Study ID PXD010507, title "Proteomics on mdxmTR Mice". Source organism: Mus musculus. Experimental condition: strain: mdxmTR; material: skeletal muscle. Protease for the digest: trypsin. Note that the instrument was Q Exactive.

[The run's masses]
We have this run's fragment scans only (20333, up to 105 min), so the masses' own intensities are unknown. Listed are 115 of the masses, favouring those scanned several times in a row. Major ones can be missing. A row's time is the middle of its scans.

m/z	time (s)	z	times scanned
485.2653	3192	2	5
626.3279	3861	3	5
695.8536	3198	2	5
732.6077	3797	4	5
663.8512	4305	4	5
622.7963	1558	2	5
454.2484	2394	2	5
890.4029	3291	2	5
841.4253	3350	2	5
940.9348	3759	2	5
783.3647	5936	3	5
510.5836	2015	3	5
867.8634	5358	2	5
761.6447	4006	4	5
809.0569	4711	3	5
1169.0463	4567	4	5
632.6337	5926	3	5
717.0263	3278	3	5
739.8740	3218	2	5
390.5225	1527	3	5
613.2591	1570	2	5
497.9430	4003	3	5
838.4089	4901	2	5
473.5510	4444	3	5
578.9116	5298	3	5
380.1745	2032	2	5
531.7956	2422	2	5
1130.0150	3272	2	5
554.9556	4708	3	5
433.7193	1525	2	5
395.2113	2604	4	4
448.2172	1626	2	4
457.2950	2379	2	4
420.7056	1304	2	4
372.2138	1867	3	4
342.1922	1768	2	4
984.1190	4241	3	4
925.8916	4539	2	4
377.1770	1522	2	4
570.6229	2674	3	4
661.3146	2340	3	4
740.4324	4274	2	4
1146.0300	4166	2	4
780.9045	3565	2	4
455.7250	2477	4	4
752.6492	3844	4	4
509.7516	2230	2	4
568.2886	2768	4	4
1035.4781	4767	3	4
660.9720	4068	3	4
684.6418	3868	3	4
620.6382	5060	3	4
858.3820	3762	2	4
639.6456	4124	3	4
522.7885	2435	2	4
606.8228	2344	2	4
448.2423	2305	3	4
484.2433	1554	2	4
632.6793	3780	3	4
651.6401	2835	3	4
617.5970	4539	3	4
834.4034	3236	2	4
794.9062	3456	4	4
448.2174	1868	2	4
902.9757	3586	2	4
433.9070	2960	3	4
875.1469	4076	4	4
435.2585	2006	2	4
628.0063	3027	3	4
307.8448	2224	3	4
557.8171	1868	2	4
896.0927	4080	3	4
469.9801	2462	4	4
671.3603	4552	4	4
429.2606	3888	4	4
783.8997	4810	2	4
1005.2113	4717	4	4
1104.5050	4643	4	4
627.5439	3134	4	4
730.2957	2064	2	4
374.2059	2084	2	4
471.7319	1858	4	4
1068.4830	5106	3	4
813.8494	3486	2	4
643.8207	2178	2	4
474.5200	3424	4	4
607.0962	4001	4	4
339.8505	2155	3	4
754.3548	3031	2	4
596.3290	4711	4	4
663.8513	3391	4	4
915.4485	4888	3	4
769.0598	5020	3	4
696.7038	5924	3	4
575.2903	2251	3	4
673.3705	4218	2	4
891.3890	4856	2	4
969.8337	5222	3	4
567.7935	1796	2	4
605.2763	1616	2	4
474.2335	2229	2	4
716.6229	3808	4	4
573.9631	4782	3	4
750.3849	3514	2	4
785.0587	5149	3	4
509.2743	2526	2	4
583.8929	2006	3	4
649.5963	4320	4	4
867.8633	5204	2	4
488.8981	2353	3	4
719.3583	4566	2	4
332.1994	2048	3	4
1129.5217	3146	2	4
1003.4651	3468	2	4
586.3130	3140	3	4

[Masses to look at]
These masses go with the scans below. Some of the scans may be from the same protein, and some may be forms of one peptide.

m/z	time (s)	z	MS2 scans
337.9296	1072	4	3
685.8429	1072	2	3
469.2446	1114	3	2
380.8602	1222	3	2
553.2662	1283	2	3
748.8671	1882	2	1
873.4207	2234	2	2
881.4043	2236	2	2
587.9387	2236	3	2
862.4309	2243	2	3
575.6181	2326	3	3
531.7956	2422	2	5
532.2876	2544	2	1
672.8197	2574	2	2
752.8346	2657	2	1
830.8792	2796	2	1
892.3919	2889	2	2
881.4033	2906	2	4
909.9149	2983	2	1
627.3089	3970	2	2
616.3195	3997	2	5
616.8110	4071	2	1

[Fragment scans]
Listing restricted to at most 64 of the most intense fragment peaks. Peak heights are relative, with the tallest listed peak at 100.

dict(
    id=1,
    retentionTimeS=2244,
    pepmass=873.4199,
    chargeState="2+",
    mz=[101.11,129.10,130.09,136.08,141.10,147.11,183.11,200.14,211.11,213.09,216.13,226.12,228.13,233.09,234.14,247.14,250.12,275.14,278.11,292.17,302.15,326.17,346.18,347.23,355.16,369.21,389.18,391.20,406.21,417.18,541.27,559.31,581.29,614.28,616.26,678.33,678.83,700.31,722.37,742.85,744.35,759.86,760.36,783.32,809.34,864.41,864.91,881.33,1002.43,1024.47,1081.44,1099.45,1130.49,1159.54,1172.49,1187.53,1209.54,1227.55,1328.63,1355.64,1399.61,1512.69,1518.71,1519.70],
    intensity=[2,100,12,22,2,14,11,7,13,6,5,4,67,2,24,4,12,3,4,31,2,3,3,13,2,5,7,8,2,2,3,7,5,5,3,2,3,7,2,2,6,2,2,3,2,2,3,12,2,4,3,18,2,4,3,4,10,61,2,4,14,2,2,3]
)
ID: LNYKPQEEYPDLSK with a sodium ion in place of a proton (+21.982 Da) (unlocalised)
Match confidence: fairly confident
Annotation:
immonium K: 101.11
y1-H2O: 129.10
y1-NH3: 130.09
immonium Y: 136.08
y1: 147.11
a2: 200.14
b2-NH3: 211.11
internal-PD: 213.09
y2-H2O: 216.13
internal-PQ: 226.12
b2: 228.13
y2: 234.14
internal-NY-CO: 250.12
internal-NY: 278.11
internal-YK: 292.17
internal-PDL: 326.17
y3: 347.23
b3: 391.20
internal-NYK: 406.21
y5: 559.31
y10 2+: 614.28
y11 2+: 678.33
y11 2+ iso1: 678.83
b11 2+: 700.31
y6: 722.37
y12 2+: 759.86
y12 2+ iso1: 760.36
precursor-H2O 2+: 864.41
precursor-NH3 2+: 864.91
y8: 1002.43
b8: 1024.47
y9: 1130.49
a9: 1159.54
b9: 1187.53
y10-H2O: 1209.54
y10: 1227.55
y11: 1355.64
b11: 1399.61
b12: 1512.69
y12: 1518.71
y12 iso1: 1519.70

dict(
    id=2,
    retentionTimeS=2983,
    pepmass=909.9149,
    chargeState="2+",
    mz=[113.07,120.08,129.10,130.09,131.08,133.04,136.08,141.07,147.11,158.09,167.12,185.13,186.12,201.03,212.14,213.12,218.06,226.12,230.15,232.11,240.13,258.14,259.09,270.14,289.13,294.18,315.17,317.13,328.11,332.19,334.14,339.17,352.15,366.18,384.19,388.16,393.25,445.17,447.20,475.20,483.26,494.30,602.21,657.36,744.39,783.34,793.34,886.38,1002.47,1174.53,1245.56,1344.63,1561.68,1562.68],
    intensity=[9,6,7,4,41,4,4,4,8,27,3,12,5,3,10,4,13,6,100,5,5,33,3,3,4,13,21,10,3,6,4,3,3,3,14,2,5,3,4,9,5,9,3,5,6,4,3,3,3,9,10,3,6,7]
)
ID: (+57.02)-TVGC(+57.02)VAGDEESYTVFK
Match confidence: leaning
Annotation:
immonium F: 120.08
y1-H2O: 129.10
y1-NH3: 130.09
a1: 131.08
immonium C(cam): 133.04
immonium Y: 136.08
y1: 147.11
internal-GC(+57.02): 218.06
a2: 230.15
b2-H2O: 240.13
b2: 258.14
internal-EE: 259.09
y2: 294.18
b3: 315.17
internal-VGC(+57.02): 317.13
internal-SYT-H2O: 334.14
internal-SYT: 352.15
internal-GC(+57.02)VA: 388.16
y3: 393.25
a4: 447.20
b4: 475.20
y4: 494.30
y5: 657.36
y6: 744.39
y8: 1002.47
y10: 1174.53
y11: 1245.56
y12: 1344.63
y14: 1561.68
y14 iso1: 1562.68

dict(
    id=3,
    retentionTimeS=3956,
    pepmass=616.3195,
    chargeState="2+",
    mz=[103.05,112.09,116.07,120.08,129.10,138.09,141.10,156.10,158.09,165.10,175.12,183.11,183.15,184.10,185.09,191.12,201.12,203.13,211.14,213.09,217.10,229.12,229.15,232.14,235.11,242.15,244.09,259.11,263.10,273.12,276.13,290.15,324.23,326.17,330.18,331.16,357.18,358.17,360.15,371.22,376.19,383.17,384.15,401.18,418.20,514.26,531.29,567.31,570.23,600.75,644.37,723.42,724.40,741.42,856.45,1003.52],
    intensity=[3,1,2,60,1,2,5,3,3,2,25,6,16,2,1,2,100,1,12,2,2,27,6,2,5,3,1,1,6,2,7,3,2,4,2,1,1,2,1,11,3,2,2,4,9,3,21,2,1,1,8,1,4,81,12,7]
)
ID: DLFDPIIQDR
Match confidence: confident
Annotation:
immonium R-NH3: 112.09
immonium F: 120.08
y1-NH3: 158.09
y1: 175.12
internal-PI-CO: 183.15
internal-DP-CO: 185.09
a2: 201.12
internal-PI: 211.14
internal-DP: 213.09
b2: 229.12
internal-FD-CO: 235.11
internal-IQ: 242.15
internal-QD: 244.09
internal-FD: 263.10
y2-NH3: 273.12
y2: 290.15
internal-PII: 324.23
internal-DPI: 326.17
internal-IQD: 357.18
b3-H2O: 358.17
internal-FDP: 360.15
y6 2+: 371.22
b3: 376.19
y3-NH3: 401.18
y3: 418.20
y4-NH3: 514.26
y4: 531.29
internal-PIIQD: 567.31
y5: 644.37
y6-H2O: 723.42
y6-NH3: 724.40
y6: 741.42
y7: 856.45
y8: 1003.52

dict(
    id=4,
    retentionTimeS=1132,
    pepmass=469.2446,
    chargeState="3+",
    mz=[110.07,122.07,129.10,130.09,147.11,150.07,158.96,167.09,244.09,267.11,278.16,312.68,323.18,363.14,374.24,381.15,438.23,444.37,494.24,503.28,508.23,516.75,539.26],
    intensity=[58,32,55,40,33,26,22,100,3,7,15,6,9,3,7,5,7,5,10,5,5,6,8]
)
ID: (+57.02)-HKTDLNHENLK
Match confidence: tentative
Close rivals: H(+57.02)KTDLNHENLK (doubtful)
These differ only in where the modification sits.
Annotation (best match):
immonium H: 110.07
y1-H2O: 129.10
y1-NH3: 130.09
y1: 147.11
a1: 167.09
internal-EN: 244.09
internal-HE: 267.11
b2: 323.18
internal-NHE-H2O: 363.14
y3: 374.24
internal-NHE: 381.15
internal-LNHE: 494.24
y4: 503.28
b8-NH3 2+: 508.23
b8 2+: 516.75
b4: 539.26

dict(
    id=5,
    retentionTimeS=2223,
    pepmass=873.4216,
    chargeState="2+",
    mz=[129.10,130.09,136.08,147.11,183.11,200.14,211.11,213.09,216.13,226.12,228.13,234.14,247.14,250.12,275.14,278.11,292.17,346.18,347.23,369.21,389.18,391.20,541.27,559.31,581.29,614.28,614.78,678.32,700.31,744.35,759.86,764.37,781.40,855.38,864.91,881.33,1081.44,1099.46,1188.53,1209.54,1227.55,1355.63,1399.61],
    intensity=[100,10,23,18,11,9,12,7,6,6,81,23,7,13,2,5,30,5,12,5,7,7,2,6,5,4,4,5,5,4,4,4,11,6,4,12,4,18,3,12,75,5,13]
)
Same precursor as scan 1 and at about the same time. A modification may sit on another residue here, which would move the fragments between the two sites. Shared peaks include that scan's y1, y2, y3, y10, y10 2+, y11, y11 2+ and y12 2+.
ID: LNYKPQEEYPDLSK with a sodium ion in place of a proton (+21.982 Da) (unlocalised)
Match confidence: fairly confident
Annotation:
y1-H2O: 129.10
y1-NH3: 130.09
immonium Y: 136.08
y1: 147.11
a2: 200.14
b2-NH3: 211.11
y2-H2O: 216.13
internal-PQ: 226.12
b2: 228.13
y2: 234.14
internal-NY-CO: 250.12
internal-NY: 278.11
internal-YK: 292.17
y3: 347.23
b3: 391.20
y5: 581.29
y10 2+: 614.28
y10 2+ iso1: 614.78
y11 2+: 678.32
b11 2+: 700.31
y6: 744.35
y12 2+: 759.86
y7-H2O: 855.38
precursor-NH3 2+: 864.91
y10-H2O: 1209.54
y10: 1227.55
y11: 1355.63
b11: 1399.61

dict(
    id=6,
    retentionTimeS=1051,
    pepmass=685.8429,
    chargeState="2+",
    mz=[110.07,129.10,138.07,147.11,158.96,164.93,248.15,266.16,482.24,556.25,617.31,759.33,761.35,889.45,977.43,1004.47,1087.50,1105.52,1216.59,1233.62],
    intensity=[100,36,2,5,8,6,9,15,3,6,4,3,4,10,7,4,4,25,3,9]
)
ID: HKTDLNHENLK, carrying a sodium ion in place of a proton (+21.982 Da) at an undetermined site
Match confidence: fairly confident
Annotation:
immonium H: 110.07
y1-H2O: 129.10
y1: 147.11
b2-H2O: 248.15
b2: 266.16
b4: 482.24
b9 2+: 556.25
y10 2+: 617.31
y6-NH3: 759.33
y7: 889.45
y8: 1004.47
y9-H2O: 1087.50
y9: 1105.52
y10-NH3: 1216.59
y10: 1233.62

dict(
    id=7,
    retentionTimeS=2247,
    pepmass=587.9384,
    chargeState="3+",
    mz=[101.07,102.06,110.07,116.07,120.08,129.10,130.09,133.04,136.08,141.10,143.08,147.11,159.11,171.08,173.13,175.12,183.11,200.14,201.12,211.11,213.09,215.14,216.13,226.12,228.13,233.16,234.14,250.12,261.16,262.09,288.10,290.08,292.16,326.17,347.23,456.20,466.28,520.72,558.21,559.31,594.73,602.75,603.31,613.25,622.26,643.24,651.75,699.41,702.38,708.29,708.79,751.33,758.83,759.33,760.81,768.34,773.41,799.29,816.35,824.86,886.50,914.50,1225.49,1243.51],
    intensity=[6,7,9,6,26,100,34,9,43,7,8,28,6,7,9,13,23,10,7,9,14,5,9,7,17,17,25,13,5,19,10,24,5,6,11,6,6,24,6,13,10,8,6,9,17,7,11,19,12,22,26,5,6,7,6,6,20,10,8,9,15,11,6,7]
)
Relative to scan 5, the neutral mass is about 15.96 Da heavier. The peaks in common include that scan's b2, y1, y2 and y3. Moved by the same mass, divided by the ion's charge: that scan's b11 2+ to 708.29, y10 to 1243.51, y10 2+ to 622.26.
ID: LNYKPQEEYPDLSK and a calcium ion in place of two protons (+37.947 Da), position not fixed by the fragments
Match confidence: fairly confident
Annotation:
immonium Q: 101.07
immonium E: 102.06
y1-H2O: 129.10
y1-NH3: 130.09
immonium Y: 136.08
y1: 147.11
a2: 200.14
b2-NH3: 211.11
y2-H2O: 216.13
b2: 228.13
y2: 234.14
internal-PDL: 326.17
y3: 347.23
b7 2+: 456.20
b8 2+: 520.72
y5: 559.31
y10-H2O 2+: 613.25
y10 2+: 622.26
b11 2+: 708.29
b11 2+ iso1: 708.79
y12-H2O 2+: 758.83
y12-H2O 2+ iso1: 759.33
y13-NH3 2+: 816.35
y13 2+: 824.86
y10: 1243.51

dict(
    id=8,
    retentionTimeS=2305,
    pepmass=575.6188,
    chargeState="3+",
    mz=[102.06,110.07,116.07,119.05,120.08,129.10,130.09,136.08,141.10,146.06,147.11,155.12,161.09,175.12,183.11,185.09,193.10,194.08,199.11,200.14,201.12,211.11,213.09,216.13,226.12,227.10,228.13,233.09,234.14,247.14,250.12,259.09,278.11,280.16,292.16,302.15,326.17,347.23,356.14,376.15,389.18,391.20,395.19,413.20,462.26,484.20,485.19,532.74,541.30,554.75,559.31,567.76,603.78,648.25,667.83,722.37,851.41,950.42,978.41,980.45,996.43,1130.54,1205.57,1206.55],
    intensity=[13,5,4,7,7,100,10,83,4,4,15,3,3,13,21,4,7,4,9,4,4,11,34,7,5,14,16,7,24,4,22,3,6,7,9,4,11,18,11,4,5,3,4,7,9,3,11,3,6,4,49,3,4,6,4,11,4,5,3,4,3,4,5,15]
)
Compared with scan 1, the neutral mass is about 20.99 Da lighter. Shared peaks include that scan's b2, b3, y1, y2, y3, y5 and y6. Moved by the same mass, divided by the ion's charge: scan 1's y10 to 1206.55, y10 2+ to 603.78, y11 2+ to 667.83.
ID: LNYKPQ(+0.98)EEYPDLSK
Match confidence: fairly confident
Annotation:
immonium E: 102.06
y1-H2O: 129.10
y1-NH3: 130.09
immonium Y: 136.08
y1: 147.11
internal-LS-H2O: 183.11
internal-PD-CO: 185.09
internal-PQ(+0.98)-CO: 199.11
a2: 200.14
internal-LS: 201.12
b2-NH3: 211.11
internal-PD: 213.09
y2-H2O: 216.13
internal-PQ(+0.98): 227.10
b2: 228.13
y2: 234.14
internal-NY-CO: 250.12
internal-Q(+0.98)E: 259.09
internal-NY: 278.11
y5 2+: 280.16
internal-YK: 292.16
internal-PDL: 326.17
y3: 347.23
internal-PQ(+0.98)E: 356.14
internal-YPD: 376.15
b3: 391.20
internal-PDLS: 413.20
y4: 462.26
internal-PQ(+0.98)EE: 485.19
y5-H2O: 541.30
y5: 559.31
y10 2+: 603.78
internal-PQ(+0.98)EEY: 648.25
y11 2+: 667.83
y6: 722.37
y7: 851.41
y8: 980.45
y10: 1206.55

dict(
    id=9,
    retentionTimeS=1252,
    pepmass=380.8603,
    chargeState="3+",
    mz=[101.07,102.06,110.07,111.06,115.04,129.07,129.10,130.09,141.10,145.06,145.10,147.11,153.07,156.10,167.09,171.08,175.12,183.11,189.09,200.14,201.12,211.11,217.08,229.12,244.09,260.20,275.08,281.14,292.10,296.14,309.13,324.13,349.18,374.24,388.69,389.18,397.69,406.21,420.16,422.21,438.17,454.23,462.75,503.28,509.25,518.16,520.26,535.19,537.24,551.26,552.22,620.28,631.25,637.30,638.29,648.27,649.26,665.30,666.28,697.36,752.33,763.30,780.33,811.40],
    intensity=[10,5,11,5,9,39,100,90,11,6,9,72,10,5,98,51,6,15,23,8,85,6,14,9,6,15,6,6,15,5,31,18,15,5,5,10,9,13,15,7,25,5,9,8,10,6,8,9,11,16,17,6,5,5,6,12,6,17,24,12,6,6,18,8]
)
ID: TDLNH(+57.02)ENLK
Match confidence: fairly confident
Annotation:
immonium E: 102.06
immonium H: 110.07
y1-H2O: 129.10
y1-NH3: 130.09
y1: 147.11
a2: 189.09
b2: 217.08
y2: 260.20
y5 2+: 349.18
y3: 374.24
y6-NH3 2+: 397.69
y6 2+: 406.21
internal-NH(+57.02)E-H2O: 420.16
internal-LNH(+57.02): 422.21
internal-NH(+57.02)E: 438.17
y7-NH3 2+: 454.23
y7 2+: 462.75
y4: 503.28
y8 2+: 520.26
internal-DLNH(+57.02): 537.24
internal-LNH(+57.02)E: 551.26
internal-NH(+57.02)EN: 552.22
b5-H2O: 620.28
b5: 638.29
y5: 697.36
y6: 811.40

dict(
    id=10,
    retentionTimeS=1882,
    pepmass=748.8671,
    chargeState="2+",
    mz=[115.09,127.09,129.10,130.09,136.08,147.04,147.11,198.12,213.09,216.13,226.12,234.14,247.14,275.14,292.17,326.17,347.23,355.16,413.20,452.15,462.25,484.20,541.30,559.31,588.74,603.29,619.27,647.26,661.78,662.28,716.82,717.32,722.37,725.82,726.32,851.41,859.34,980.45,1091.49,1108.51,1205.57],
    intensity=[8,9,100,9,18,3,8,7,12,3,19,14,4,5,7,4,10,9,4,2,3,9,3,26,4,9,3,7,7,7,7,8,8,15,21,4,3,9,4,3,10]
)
Against scan 8, this peptide measures about 228.11 Da lighter. Recurring here: that scan's y1, y2, y3, y4, y5, y6, y7 and y8.
ID: YKPQEEYPDLSK
Match confidence: confident
Annotation:
y1-H2O: 129.10
y1-NH3: 130.09
immonium Y: 136.08
y1: 147.11
y2-H2O: 216.13
y2: 234.14
b2-NH3: 275.14
b2: 292.17
internal-PDL: 326.17
y3: 347.23
internal-PQE: 355.16
internal-PDLS: 413.20
y4: 462.25
internal-PQEE: 484.20
y5-H2O: 541.30
y5: 559.31
y10 2+: 603.29
internal-PQEEY: 647.26
y6: 722.37
y7: 851.41
y8: 980.45
y9-NH3: 1091.49
y9: 1108.51
y10: 1205.57

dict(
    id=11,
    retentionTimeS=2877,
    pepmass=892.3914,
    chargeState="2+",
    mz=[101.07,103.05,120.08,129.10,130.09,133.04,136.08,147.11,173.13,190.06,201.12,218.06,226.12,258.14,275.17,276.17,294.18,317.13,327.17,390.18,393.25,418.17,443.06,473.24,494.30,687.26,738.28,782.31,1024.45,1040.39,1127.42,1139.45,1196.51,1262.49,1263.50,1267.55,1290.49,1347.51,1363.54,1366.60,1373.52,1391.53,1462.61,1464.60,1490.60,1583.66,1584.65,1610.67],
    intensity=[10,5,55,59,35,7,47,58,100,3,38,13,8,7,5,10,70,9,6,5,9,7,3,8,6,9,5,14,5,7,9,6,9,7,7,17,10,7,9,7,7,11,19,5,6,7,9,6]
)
ID: TVGC(+57.02)VAGDEESYTVFK, carrying a sodium ion in place of a proton (+21.982 Da) at an undetermined site
Match confidence: fairly confident
Annotation:
immonium F: 120.08
y1-H2O: 129.10
y1-NH3: 130.09
immonium C(cam): 133.04
immonium Y: 136.08
y1: 147.11
a2: 173.13
internal-GC(+57.02)-CO: 190.06
b2: 201.12
internal-GC(+57.02): 218.06
b3: 258.14
y2-H2O: 276.17
y2: 294.18
internal-VGC(+57.02): 317.13
a4: 390.18
y3: 393.25
b4: 418.17
y4: 494.30
b8: 782.31
b10: 1040.39
b11: 1127.42
y10: 1196.51
a12: 1262.49
a12 iso1: 1263.50
y11: 1267.55
b12: 1290.49
a13: 1363.54
y12: 1366.60
b13-H2O: 1373.52
b13: 1391.53
a14: 1462.61
b14: 1490.60
y14: 1583.66
y14 iso1: 1584.65

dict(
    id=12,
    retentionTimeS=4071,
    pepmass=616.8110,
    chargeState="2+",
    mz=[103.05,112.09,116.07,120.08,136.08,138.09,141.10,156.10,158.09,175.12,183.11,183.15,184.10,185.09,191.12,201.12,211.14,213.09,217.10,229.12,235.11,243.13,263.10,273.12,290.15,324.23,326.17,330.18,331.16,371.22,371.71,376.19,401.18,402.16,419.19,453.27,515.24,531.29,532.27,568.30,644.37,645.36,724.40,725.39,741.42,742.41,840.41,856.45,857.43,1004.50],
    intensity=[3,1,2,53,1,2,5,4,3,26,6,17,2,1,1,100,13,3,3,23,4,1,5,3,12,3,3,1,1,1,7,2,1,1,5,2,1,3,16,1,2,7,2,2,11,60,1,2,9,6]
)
Relative to scan 3, the neutral mass is about 0.98 Da heavier. Shared peaks include that scan's b2, b3, y1 and y2. Moved by the same mass, divided by the ion's charge: that scan's y3 to 419.19, y4 to 532.27, y5 to 645.36, y6 to 742.41, y6 2+ to 371.71.
ID: DLFDPIIQ(+0.98)DR
Match confidence: confident
Annotation:
immonium R-NH3: 112.09
immonium F: 120.08
y1-NH3: 158.09
y1: 175.12
internal-PI-CO: 183.15
internal-DP-CO: 185.09
a2: 201.12
internal-PI: 211.14
internal-DP: 213.09
b2: 229.12
internal-FD-CO: 235.11
internal-IQ(+0.98): 243.13
internal-FD: 263.10
y2-NH3: 273.12
y2: 290.15
internal-PII: 324.23
internal-DPI: 326.17
y6 2+: 371.71
b3: 376.19
y3-H2O: 401.18
y3-NH3: 402.16
y3: 419.19
internal-PIIQ(+0.98): 453.27
y4-NH3: 515.24
y4: 532.27
internal-PIIQ(+0.98)D: 568.30
y5: 645.36
y6-H2O: 724.40
y6-NH3: 725.39
y6: 742.41
y7-NH3: 840.41
y7: 857.43
y8: 1004.50

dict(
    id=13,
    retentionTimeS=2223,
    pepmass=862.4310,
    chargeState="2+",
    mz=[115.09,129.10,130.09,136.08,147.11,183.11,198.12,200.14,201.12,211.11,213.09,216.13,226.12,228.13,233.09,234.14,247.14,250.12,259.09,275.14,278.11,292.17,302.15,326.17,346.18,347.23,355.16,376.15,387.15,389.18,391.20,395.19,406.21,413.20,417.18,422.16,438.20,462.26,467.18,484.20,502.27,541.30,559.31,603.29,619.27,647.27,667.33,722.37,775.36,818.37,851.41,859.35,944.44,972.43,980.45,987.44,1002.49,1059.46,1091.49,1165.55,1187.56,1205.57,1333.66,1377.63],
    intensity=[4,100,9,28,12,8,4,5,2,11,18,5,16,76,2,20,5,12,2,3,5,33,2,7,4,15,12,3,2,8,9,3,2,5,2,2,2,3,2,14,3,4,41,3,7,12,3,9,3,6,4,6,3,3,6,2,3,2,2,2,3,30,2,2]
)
Compared with scan 8, the neutral mass is about 0.99 Da lighter. Recurring here: scan 8's y1, y2, y3, y4, y5, y6, y7 and y8. Moved by the same mass, divided by the ion's charge: scan 8's y10 to 1205.57, y10 2+ to 603.29, y11 2+ to 667.33.
ID: LNYKPQEEYPDLSK
Match confidence: confident
Annotation:
y1-H2O: 129.10
y1-NH3: 130.09
immonium Y: 136.08
y1: 147.11
internal-LS-H2O: 183.11
internal-PQ-CO: 198.12
a2: 200.14
internal-LS: 201.12
b2-NH3: 211.11
internal-PD: 213.09
y2-H2O: 216.13
internal-PQ: 226.12
b2: 228.13
y2: 234.14
internal-NY-CO: 250.12
internal-EE: 259.09
internal-NY: 278.11
internal-YK: 292.17
internal-PDL: 326.17
y3: 347.23
internal-PQE: 355.16
internal-YPD: 376.15
internal-QEE: 387.15
b3: 391.20
internal-NYK: 406.21
internal-PDLS: 413.20
internal-EEY: 422.16
y4: 462.26
internal-PQEE: 484.20
b4-NH3: 502.27
y5-H2O: 541.30
y5: 559.31
y10 2+: 603.29
internal-PQEEY: 647.27
y11 2+: 667.33
y6: 722.37
y7: 851.41
y8: 980.45
b8: 1002.49
y9-NH3: 1091.49
b9: 1165.55
y10-H2O: 1187.56
y10: 1205.57
y11: 1333.66
b11: 1377.63

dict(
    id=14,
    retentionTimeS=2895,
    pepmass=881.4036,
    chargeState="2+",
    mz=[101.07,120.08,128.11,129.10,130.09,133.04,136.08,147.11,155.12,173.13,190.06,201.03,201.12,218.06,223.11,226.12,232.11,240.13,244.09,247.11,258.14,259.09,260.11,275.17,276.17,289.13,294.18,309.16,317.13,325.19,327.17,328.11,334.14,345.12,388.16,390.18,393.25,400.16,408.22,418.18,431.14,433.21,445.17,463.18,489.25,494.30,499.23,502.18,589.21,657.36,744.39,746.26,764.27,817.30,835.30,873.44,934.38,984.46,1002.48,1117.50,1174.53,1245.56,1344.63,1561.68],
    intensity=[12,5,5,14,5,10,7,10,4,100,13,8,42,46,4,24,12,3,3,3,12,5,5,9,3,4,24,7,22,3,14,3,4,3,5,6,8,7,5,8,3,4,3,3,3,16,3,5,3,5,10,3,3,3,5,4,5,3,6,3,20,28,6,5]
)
Against scan 11, the neutral mass is about 21.98 Da lighter. The peaks in common include scan 11's b2, b3, b4, y1, y2, y3 and y4. Moved by the same mass: that scan's y10 to 1174.53, y11 to 1245.56, y12 to 1344.63, y14 to 1561.68.
ID: TVGC(+57.02)VAGDEESYTVFK
Match confidence: confident
Annotation:
immonium F: 120.08
y1-H2O: 129.10
y1-NH3: 130.09
immonium C(cam): 133.04
immonium Y: 136.08
y1: 147.11
a2: 173.13
internal-GC(+57.02)-CO: 190.06
b2: 201.12
internal-GC(+57.02): 218.06
internal-C(+57.02)V-CO: 232.11
b3-H2O: 240.13
internal-AGD: 244.09
b3: 258.14
internal-EE: 259.09
internal-C(+57.02)V: 260.11
y2-H2O: 276.17
y2: 294.18
internal-VGC(+57.02): 317.13
internal-GC(+57.02)VA: 388.16
a4: 390.18
y3: 393.25
b4-H2O: 400.16
b4: 418.18
internal-GDEE: 431.14
y4: 494.30
b5-H2O: 499.23
y5: 657.36
y6: 744.39
y7: 873.44
y8-H2O: 984.46
y8: 1002.48
y9: 1117.50
y10: 1174.53
y11: 1245.56
y12: 1344.63
y14: 1561.68

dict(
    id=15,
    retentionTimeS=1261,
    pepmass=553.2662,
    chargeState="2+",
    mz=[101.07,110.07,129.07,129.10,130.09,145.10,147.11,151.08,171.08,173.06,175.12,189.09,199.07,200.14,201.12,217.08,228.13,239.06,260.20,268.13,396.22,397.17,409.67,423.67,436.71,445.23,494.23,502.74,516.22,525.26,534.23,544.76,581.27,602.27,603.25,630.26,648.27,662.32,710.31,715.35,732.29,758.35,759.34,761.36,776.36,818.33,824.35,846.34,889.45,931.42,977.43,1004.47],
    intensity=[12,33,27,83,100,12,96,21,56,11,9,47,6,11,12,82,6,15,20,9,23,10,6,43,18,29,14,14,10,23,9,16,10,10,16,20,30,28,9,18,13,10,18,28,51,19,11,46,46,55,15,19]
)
Against scan 9, the neutral mass is about 35.04 Da lighter. Recurring here: scan 9's b2, y1 and y2. Moved by the same mass, divided by the ion's charge: scan 9's y5 to 662.32, y6 to 776.36, y7 2+ to 445.23, y8 2+ to 502.74.
ID: TDLNHENLK + a sodium ion in place of a proton (+21.982 Da) (site open)
Match confidence: fairly confident
Annotation:
immonium H: 110.07
y1-H2O: 129.10
y1-NH3: 130.09
y1: 147.11
a2: 189.09
b2-H2O: 199.07
internal-LN-CO: 200.14
b2: 217.08
internal-LN: 228.13
y2: 260.20
b7 2+: 423.67
y7-NH3 2+: 436.71
y7 2+: 445.23
y8-NH3 2+: 494.23
y8 2+: 502.74
internal-LNHE(+21.98): 516.22
y4: 525.26
precursor-NH3 2+: 544.76
b5: 581.27
y5: 662.32
b6: 732.29
y6-H2O: 758.35
y6-NH3: 759.34
y6: 776.36
a7: 818.33
b7: 846.34
y7: 889.45
y8: 1004.47

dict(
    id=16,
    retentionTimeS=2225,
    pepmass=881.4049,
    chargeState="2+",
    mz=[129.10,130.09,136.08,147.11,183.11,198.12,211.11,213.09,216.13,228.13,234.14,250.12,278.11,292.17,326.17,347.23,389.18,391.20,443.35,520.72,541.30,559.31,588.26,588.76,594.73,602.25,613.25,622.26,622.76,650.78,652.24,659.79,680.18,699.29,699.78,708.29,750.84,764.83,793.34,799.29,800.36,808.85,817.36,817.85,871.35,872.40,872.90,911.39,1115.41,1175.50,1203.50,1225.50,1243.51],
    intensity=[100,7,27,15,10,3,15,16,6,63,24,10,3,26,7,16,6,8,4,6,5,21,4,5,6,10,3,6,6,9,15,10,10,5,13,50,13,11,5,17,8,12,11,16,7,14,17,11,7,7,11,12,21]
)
The same neutral mass as scan 7, at another charge and at about the same time. Recurring here: scan 7's b8 2+, b11 2+, y1, y2, y3, y5, y10 and y10 2+.
ID: LNYKPQEEYPDLSK and a calcium ion in place of two protons (+37.947 Da), position not fixed by the fragments
Match confidence: fairly confident
Annotation:
y1-H2O: 129.10
y1-NH3: 130.09
immonium Y: 136.08
y1: 147.11
b2-NH3: 211.11
internal-PD: 213.09
y2-H2O: 216.13
b2: 228.13
y2: 234.14
internal-NY-CO: 250.12
internal-NY: 278.11
internal-YK: 292.17
internal-PDL: 326.17
y3: 347.23
b3: 391.20
b8 2+: 520.72
y5-H2O: 541.30
y5: 559.31
b9 2+: 602.25
y10-H2O 2+: 613.25
y10 2+: 622.26
y10 2+ iso1: 622.76
b10 2+: 650.78
b11-H2O 2+: 699.29
b11-NH3 2+: 699.78
b11 2+: 708.29
b12 2+: 764.83
precursor-H2O 2+: 872.40
precursor-NH3 2+: 872.90
b7: 911.39
a9: 1175.50
b9: 1203.50
y10-H2O: 1225.50
y10: 1243.51

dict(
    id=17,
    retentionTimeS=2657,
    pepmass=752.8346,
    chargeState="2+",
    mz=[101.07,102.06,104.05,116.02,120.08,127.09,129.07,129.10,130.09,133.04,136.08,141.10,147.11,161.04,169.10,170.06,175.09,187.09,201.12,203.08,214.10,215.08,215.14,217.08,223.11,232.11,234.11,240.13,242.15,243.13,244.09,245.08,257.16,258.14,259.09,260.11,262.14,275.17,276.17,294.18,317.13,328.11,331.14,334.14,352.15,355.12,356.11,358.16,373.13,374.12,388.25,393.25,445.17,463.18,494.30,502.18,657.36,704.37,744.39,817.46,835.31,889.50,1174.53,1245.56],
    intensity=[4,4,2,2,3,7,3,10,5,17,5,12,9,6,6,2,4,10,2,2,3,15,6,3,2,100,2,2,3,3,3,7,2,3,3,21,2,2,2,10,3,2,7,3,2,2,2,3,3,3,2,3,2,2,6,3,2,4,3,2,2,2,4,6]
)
Against scan 14, the neutral mass is about 257.14 Da lighter. The peaks in common include that scan's y1, y2, y3, y4, y5, y6, y10 and y11.
ID: C(+57.02)VAGDEESYTVFK
Match confidence: confident
Annotation:
internal-AG-CO: 101.07
immonium E: 102.06
immonium F: 120.08
internal-AG: 129.07
y1-H2O: 129.10
y1-NH3: 130.09
a1: 133.04
immonium Y: 136.08
y1: 147.11
internal-TV: 201.12
internal-ES: 217.08
a2: 232.11
internal-AGD: 244.09
internal-DE: 245.08
internal-EE: 259.09
b2: 260.11
y2-H2O: 276.17
y2: 294.18
b3: 331.14
internal-SYT-H2O: 334.14
internal-SYT: 352.15
internal-DEE-H2O: 356.11
internal-AGDE: 373.13
internal-DEE: 374.12
y3: 393.25
y4: 494.30
y5: 657.36
y6: 744.39
y10: 1174.53
y11: 1245.56

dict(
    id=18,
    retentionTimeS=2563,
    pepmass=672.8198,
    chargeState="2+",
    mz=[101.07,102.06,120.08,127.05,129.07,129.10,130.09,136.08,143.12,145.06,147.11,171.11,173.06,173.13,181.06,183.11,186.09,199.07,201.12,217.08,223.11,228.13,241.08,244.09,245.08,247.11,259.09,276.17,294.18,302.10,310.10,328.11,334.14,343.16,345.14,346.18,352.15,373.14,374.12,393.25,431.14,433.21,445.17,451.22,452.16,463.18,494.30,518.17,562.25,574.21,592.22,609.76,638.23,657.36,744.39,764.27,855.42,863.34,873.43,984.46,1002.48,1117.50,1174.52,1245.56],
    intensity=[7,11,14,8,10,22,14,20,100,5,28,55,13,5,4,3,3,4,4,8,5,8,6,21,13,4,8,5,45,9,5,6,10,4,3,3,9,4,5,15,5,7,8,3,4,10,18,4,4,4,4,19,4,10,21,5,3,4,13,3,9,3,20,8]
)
Against scan 17, this peptide measures about 160.03 Da lighter. Recurring here: scan 17's y1, y2, y3, y4, y5, y6, y10 and y11. Moved by the same mass: scan 17's b3 to 171.11 (b2 here).
ID: VAGDEESYTVFK
Match confidence: confident
Annotation:
internal-AG-CO: 101.07
immonium E: 102.06
immonium F: 120.08
internal-AG: 129.07
y1-H2O: 129.10
y1-NH3: 130.09
immonium Y: 136.08
a2: 143.12
internal-GD-CO: 145.06
y1: 147.11
b2: 171.11
internal-GD: 173.06
internal-TV-CO: 173.13
internal-TV-H2O: 183.11
internal-ES-H2O: 199.07
internal-TV: 201.12
internal-ES: 217.08
b3: 228.13
internal-EE-H2O: 241.08
internal-AGD: 244.09
internal-DE: 245.08
internal-EE: 259.09
y2-H2O: 276.17
y2: 294.18
internal-GDE: 302.10
internal-SYT-H2O: 334.14
b4: 343.16
internal-SYT: 352.15
internal-AGDE: 373.14
internal-DEE: 374.12
y3: 393.25
internal-GDEE: 431.14
internal-SYTV: 451.22
y4: 494.30
y5: 657.36
y6: 744.39
y7-H2O: 855.42
y7: 873.43
y8-H2O: 984.46
y8: 1002.48
y9: 1117.50
y10: 1174.52
y11: 1245.56

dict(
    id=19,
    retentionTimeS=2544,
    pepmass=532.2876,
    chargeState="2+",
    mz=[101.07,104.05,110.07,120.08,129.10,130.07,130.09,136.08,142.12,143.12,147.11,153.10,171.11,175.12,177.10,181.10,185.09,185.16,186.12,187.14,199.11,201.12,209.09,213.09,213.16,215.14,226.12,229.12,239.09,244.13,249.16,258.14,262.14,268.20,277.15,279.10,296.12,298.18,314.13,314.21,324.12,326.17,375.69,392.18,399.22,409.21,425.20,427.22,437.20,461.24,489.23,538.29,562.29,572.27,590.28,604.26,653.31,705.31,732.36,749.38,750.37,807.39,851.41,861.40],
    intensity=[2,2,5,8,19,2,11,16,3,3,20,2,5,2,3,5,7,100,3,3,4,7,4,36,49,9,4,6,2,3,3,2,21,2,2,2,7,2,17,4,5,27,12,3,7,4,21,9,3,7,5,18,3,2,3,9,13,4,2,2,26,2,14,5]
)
ID: VLTPDLYN(+0.98)K
Match confidence: confident
Annotation:
y1-H2O: 129.10
y1-NH3: 130.09
immonium Y: 136.08
y1: 147.11
internal-TP-CO: 171.11
internal-TP-H2O: 181.10
internal-PD-CO: 185.09
a2: 185.16
internal-LT-CO: 187.14
internal-TP: 199.11
internal-DL-CO: 201.12
internal-PD: 213.09
b2: 213.16
internal-LT: 215.14
internal-DL: 229.12
y2-H2O: 244.13
internal-LY-CO: 249.16
y2: 262.14
internal-LY: 277.15
internal-YN(+0.98): 279.10
internal-TPD-H2O: 296.12
internal-TPD: 314.13
b3: 314.21
internal-PDL: 326.17
y6 2+: 375.69
internal-DLY: 392.18
y3: 425.20
internal-LTPD: 427.22
internal-PDLY: 489.23
y4: 538.29
internal-PDLYN(+0.98): 604.26
y5: 653.31
y6-H2O: 732.36
y6: 750.37
y7: 851.41

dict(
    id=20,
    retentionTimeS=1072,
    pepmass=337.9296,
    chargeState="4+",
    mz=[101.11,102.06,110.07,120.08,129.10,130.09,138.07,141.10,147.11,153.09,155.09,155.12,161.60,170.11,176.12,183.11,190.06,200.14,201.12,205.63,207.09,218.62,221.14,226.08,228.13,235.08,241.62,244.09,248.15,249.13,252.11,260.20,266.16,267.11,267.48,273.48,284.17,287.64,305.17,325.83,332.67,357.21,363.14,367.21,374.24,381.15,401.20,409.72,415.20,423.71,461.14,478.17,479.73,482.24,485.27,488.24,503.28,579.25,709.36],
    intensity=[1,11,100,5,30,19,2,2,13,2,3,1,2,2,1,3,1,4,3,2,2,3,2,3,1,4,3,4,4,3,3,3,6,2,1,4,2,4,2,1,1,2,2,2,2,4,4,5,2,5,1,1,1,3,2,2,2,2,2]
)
Against scan 6, this peptide measures about 21.98 Da lighter. Recurring here: scan 6's b2, b4 and y1.
ID: HKTDLNHENLK
Match confidence: confident
Annotation:
immonium K: 101.11
immonium E: 102.06
immonium H: 110.07
y1-H2O: 129.10
y1-NH3: 130.09
y1: 147.11
internal-LN-CO: 200.14
internal-EN-H2O: 226.08
internal-LN: 228.13
b4 2+: 241.62
internal-EN: 244.09
b2-H2O: 248.15
b2-NH3: 249.13
internal-NH: 252.11
y2: 260.20
b2: 266.16
internal-HE: 267.11
b8 3+: 325.83
y3-NH3: 357.21
internal-NHE-H2O: 363.14
b3: 367.21
y3: 374.24
internal-NHE: 381.15
b7-NH3 2+: 415.20
b7 2+: 423.71
b8-NH3 2+: 479.73
b4: 482.24
y4-H2O: 485.27
b8 2+: 488.24
y4: 503.28
b6: 709.36

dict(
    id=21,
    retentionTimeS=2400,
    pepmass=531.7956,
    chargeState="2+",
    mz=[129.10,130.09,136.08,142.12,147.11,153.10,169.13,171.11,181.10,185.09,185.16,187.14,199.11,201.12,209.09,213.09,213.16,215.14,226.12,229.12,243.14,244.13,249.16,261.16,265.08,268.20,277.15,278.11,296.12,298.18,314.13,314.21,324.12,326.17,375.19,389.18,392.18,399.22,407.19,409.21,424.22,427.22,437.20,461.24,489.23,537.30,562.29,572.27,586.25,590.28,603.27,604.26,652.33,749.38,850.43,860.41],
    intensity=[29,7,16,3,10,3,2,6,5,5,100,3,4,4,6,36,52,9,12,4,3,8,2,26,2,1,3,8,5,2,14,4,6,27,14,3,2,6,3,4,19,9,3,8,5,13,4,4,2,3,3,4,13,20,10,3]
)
Relative to scan 19, this peptide measures about 0.98 Da lighter. Shared peaks include that scan's b2, b3 and y1. Shifted by that mass: scan 19's y2 to 261.16, y3 to 424.22, y4 to 537.30, y5 to 652.33, y6 to 749.38.
ID: VLTPDLYNK
Match confidence: confident
Annotation:
y1-H2O: 129.10
y1-NH3: 130.09
immonium Y: 136.08
y1: 147.11
internal-TP-CO: 171.11
internal-TP-H2O: 181.10
internal-PD-CO: 185.09
a2: 185.16
internal-LT-CO: 187.14
internal-TP: 199.11
internal-DL-CO: 201.12
internal-PD: 213.09
b2: 213.16
internal-LT: 215.14
internal-DL: 229.12
y2-H2O: 243.14
y2-NH3: 244.13
internal-LY-CO: 249.16
y2: 261.16
internal-LY: 277.15
internal-YN: 278.11
internal-TPD-H2O: 296.12
internal-TPD: 314.13
b3: 314.21
internal-PDL: 326.17
y6 2+: 375.19
internal-DLY: 392.18
y3-NH3: 407.19
y3: 424.22
internal-LTPD: 427.22
internal-PDLY: 489.23
y4: 537.30
internal-PDLYN: 603.27
y5: 652.33
y6: 749.38
y7: 850.43

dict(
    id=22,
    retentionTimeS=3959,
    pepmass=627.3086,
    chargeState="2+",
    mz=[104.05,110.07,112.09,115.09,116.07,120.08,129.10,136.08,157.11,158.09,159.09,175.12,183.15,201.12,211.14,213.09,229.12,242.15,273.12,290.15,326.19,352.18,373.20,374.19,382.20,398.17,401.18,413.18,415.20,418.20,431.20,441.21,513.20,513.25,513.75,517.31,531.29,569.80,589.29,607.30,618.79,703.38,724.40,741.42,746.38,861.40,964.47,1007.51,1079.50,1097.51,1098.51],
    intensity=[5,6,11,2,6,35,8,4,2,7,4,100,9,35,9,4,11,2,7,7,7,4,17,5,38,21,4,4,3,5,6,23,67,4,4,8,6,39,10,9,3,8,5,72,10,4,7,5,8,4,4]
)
ID: no confident match

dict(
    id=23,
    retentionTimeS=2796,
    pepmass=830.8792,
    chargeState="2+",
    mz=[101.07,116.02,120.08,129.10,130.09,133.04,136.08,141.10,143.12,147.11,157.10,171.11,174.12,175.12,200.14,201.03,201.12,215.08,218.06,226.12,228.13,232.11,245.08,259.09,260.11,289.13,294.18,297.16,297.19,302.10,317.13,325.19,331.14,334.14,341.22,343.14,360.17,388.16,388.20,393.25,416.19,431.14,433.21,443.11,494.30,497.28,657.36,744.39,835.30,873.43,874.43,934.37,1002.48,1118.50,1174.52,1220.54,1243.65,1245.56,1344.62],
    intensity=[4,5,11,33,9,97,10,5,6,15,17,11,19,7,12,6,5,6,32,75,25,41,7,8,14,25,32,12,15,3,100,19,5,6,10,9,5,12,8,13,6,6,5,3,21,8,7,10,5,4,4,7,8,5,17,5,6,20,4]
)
Against scan 14, this peptide measures about 101.05 Da lighter. Shared peaks include scan 14's y4, y5, y6, y7, y8, y10, y11 and y12. Moved by the same mass: that scan's b3 to 157.10 (b2 here), b4 to 317.13 (b3 here).
ID: VGC(+57.02)VAGDEESYTVFK
Match confidence: confident
Annotation:
immonium F: 120.08
a2: 129.10
y1-NH3: 130.09
immonium C(cam): 133.04
immonium Y: 136.08
y1: 147.11
b2: 157.10
internal-VAG: 228.13
a3: 289.13
y2: 294.18
internal-GDE: 302.10
b3: 317.13
internal-C(+57.02)VA: 331.14
internal-GC(+57.02)VA: 388.16
a4: 388.20
y3: 393.25
b4: 416.19
internal-GDEE: 431.14
y4: 494.30
y5: 657.36
y6: 744.39
y7: 873.43
y7 iso1: 874.43
y8: 1002.48
y10: 1174.52
y11: 1245.56
y12: 1344.62

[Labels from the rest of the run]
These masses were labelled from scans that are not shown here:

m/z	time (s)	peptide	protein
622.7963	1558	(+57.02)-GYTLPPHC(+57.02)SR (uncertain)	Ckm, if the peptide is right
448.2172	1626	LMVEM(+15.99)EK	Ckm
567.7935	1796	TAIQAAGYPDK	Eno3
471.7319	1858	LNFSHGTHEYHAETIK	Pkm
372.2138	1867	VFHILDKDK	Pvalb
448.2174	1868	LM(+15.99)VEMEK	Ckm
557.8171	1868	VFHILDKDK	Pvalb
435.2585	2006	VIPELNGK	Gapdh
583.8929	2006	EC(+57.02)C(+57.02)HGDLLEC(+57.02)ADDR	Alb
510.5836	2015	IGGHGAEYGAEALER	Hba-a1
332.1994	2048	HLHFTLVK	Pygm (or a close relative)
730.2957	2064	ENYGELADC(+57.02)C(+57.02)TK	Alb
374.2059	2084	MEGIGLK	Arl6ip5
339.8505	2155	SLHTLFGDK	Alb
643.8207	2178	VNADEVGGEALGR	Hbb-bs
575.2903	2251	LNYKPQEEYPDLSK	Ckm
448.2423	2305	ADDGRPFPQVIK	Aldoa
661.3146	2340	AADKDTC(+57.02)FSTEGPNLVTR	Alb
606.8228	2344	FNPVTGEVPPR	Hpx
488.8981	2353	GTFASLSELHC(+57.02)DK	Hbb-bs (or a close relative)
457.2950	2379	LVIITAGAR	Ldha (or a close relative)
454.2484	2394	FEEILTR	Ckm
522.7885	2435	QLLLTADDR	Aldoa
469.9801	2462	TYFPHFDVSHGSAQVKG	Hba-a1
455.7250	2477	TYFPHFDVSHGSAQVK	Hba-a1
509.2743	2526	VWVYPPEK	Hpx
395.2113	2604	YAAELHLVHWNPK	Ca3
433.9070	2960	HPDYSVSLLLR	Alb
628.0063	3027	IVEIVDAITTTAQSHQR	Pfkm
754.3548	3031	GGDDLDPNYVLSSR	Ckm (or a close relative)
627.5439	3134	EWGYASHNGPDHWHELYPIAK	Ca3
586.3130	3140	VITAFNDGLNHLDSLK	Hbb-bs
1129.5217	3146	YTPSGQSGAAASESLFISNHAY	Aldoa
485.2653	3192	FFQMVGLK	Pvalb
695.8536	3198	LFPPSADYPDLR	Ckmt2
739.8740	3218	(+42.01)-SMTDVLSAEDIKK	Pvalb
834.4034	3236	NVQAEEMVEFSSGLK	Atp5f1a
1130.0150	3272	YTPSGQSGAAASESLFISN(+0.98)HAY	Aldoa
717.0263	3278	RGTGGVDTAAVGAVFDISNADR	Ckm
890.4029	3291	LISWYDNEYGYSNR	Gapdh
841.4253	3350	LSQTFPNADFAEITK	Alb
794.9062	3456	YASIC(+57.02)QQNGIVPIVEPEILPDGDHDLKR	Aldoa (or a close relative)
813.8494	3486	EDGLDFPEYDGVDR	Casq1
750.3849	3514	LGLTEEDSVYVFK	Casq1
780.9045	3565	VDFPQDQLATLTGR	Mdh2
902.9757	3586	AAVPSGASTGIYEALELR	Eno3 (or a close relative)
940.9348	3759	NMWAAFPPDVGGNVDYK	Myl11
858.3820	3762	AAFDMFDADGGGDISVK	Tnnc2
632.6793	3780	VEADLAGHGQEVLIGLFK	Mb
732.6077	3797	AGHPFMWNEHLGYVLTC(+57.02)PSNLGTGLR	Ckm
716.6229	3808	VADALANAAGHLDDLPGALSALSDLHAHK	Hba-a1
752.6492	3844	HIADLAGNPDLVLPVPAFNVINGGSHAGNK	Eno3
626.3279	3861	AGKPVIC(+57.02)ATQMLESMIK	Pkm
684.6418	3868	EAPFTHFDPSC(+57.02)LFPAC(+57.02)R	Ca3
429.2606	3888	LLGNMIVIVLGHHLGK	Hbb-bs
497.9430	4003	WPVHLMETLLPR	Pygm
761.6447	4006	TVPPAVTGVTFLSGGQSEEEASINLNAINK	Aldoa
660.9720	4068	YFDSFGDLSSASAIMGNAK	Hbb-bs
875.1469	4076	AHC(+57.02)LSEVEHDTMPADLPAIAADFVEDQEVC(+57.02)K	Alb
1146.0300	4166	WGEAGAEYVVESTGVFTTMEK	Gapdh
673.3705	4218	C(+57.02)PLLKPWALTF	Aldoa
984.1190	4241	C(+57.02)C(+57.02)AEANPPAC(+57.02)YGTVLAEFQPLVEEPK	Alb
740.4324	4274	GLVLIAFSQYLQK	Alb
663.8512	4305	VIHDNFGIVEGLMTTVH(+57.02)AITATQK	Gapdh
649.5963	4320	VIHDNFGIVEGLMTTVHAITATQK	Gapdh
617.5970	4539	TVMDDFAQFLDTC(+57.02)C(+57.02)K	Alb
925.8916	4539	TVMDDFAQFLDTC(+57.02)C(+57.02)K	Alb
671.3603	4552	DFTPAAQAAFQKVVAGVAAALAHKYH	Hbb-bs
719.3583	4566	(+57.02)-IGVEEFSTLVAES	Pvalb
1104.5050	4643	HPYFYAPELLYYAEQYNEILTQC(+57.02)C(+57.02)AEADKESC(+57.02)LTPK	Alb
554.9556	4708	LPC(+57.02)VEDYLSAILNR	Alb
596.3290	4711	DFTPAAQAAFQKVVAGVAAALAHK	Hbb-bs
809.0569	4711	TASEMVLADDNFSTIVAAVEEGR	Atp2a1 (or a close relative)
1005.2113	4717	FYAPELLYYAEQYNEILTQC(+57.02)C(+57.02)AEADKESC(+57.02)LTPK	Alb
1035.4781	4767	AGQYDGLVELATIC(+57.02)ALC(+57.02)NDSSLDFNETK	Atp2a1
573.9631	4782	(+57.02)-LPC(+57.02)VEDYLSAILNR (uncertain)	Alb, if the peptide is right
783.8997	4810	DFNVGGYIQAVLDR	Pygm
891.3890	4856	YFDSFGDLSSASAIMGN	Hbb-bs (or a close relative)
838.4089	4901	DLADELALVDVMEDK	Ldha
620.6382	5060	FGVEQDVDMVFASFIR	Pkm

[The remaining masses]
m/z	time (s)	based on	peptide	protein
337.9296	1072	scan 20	HKTDLNHENLK	Ckm
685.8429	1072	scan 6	HKTDLNHENLK and a sodium ion in place of a proton (+21.982 Da), position not fixed by the fragments	Ckm
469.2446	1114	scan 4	(+57.02)-HKTDLNHENLK (only a guess)	Ckm, if the peptide is right
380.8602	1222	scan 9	TDLNH(+57.02)ENLK	Ckm
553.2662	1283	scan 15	TDLNHENLK and a sodium ion in place of a proton (+21.982 Da), position not fixed by the fragments	Ckm
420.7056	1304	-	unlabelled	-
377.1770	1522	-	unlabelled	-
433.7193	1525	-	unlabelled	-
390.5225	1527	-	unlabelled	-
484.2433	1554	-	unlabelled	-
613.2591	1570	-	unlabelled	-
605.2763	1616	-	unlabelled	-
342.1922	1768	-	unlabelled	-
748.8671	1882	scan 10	YKPQEEYPDLSK	Ckm
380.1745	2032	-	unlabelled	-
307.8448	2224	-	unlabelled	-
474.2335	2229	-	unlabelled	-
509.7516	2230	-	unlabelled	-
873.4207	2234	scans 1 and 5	LNYKPQEEYPDLSK plus a sodium ion in place of a proton (+21.982 Da), site not determined	Ckm
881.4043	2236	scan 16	LNYKPQEEYPDLSK with a calcium ion in place of two protons (+37.947 Da); the site is not settled	Ckm
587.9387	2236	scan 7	LNYKPQEEYPDLSK and a calcium ion in place of two protons (+37.947 Da), position not fixed by the fragments	Ckm
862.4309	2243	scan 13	LNYKPQEEYPDLSK	Ckm
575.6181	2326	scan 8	LNYKPQ(+0.98)EEYPDLSK	Ckm
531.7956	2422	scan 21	VLTPDLYNK	Ckm
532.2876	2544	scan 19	VLTPDLYN(+0.98)K	Ckm
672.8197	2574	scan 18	VAGDEESYTVFK	Ckm
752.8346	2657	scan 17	C(+57.02)VAGDEESYTVFK	Ckm
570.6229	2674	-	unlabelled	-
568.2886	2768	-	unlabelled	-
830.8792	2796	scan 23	VGC(+57.02)VAGDEESYTVFK	Ckm
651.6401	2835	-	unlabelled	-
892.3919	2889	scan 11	TVGC(+57.02)VAGDEESYTVFK + a sodium ion in place of a proton (+21.982 Da) (site open)	Ckm
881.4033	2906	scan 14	TVGC(+57.02)VAGDEESYTVFK	Ckm
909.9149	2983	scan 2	(+57.02)-TVGC(+57.02)VAGDEESYTVFK (uncertain)	Ckm, if the peptide is right
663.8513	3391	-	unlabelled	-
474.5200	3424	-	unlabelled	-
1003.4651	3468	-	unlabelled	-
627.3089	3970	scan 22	unlabelled	-
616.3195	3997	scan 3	DLFDPIIQDR	Ckm
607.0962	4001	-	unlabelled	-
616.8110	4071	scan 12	DLFDPIIQ(+0.98)DR	Ckm
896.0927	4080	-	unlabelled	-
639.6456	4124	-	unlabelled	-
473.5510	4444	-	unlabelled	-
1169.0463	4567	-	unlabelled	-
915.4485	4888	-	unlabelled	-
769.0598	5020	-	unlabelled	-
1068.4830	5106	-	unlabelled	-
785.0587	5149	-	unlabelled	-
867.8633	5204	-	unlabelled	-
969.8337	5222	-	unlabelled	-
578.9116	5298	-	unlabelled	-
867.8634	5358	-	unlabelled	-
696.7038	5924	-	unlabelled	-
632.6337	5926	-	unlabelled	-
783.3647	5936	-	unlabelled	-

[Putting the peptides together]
- Scans 1, 3, 5, 6, 7, 8, 9, 10, 11, 12, 13, 14, 15, 16, 17, 18, 19, 20, 21 and 23: 10 peptides of Creatine kinase M-type (Ckm, P07310). These scans cover residues 12-25, 33-41, 71-96 and 106-116 of its 381 residues. Scans 2 and 4 may belong here too.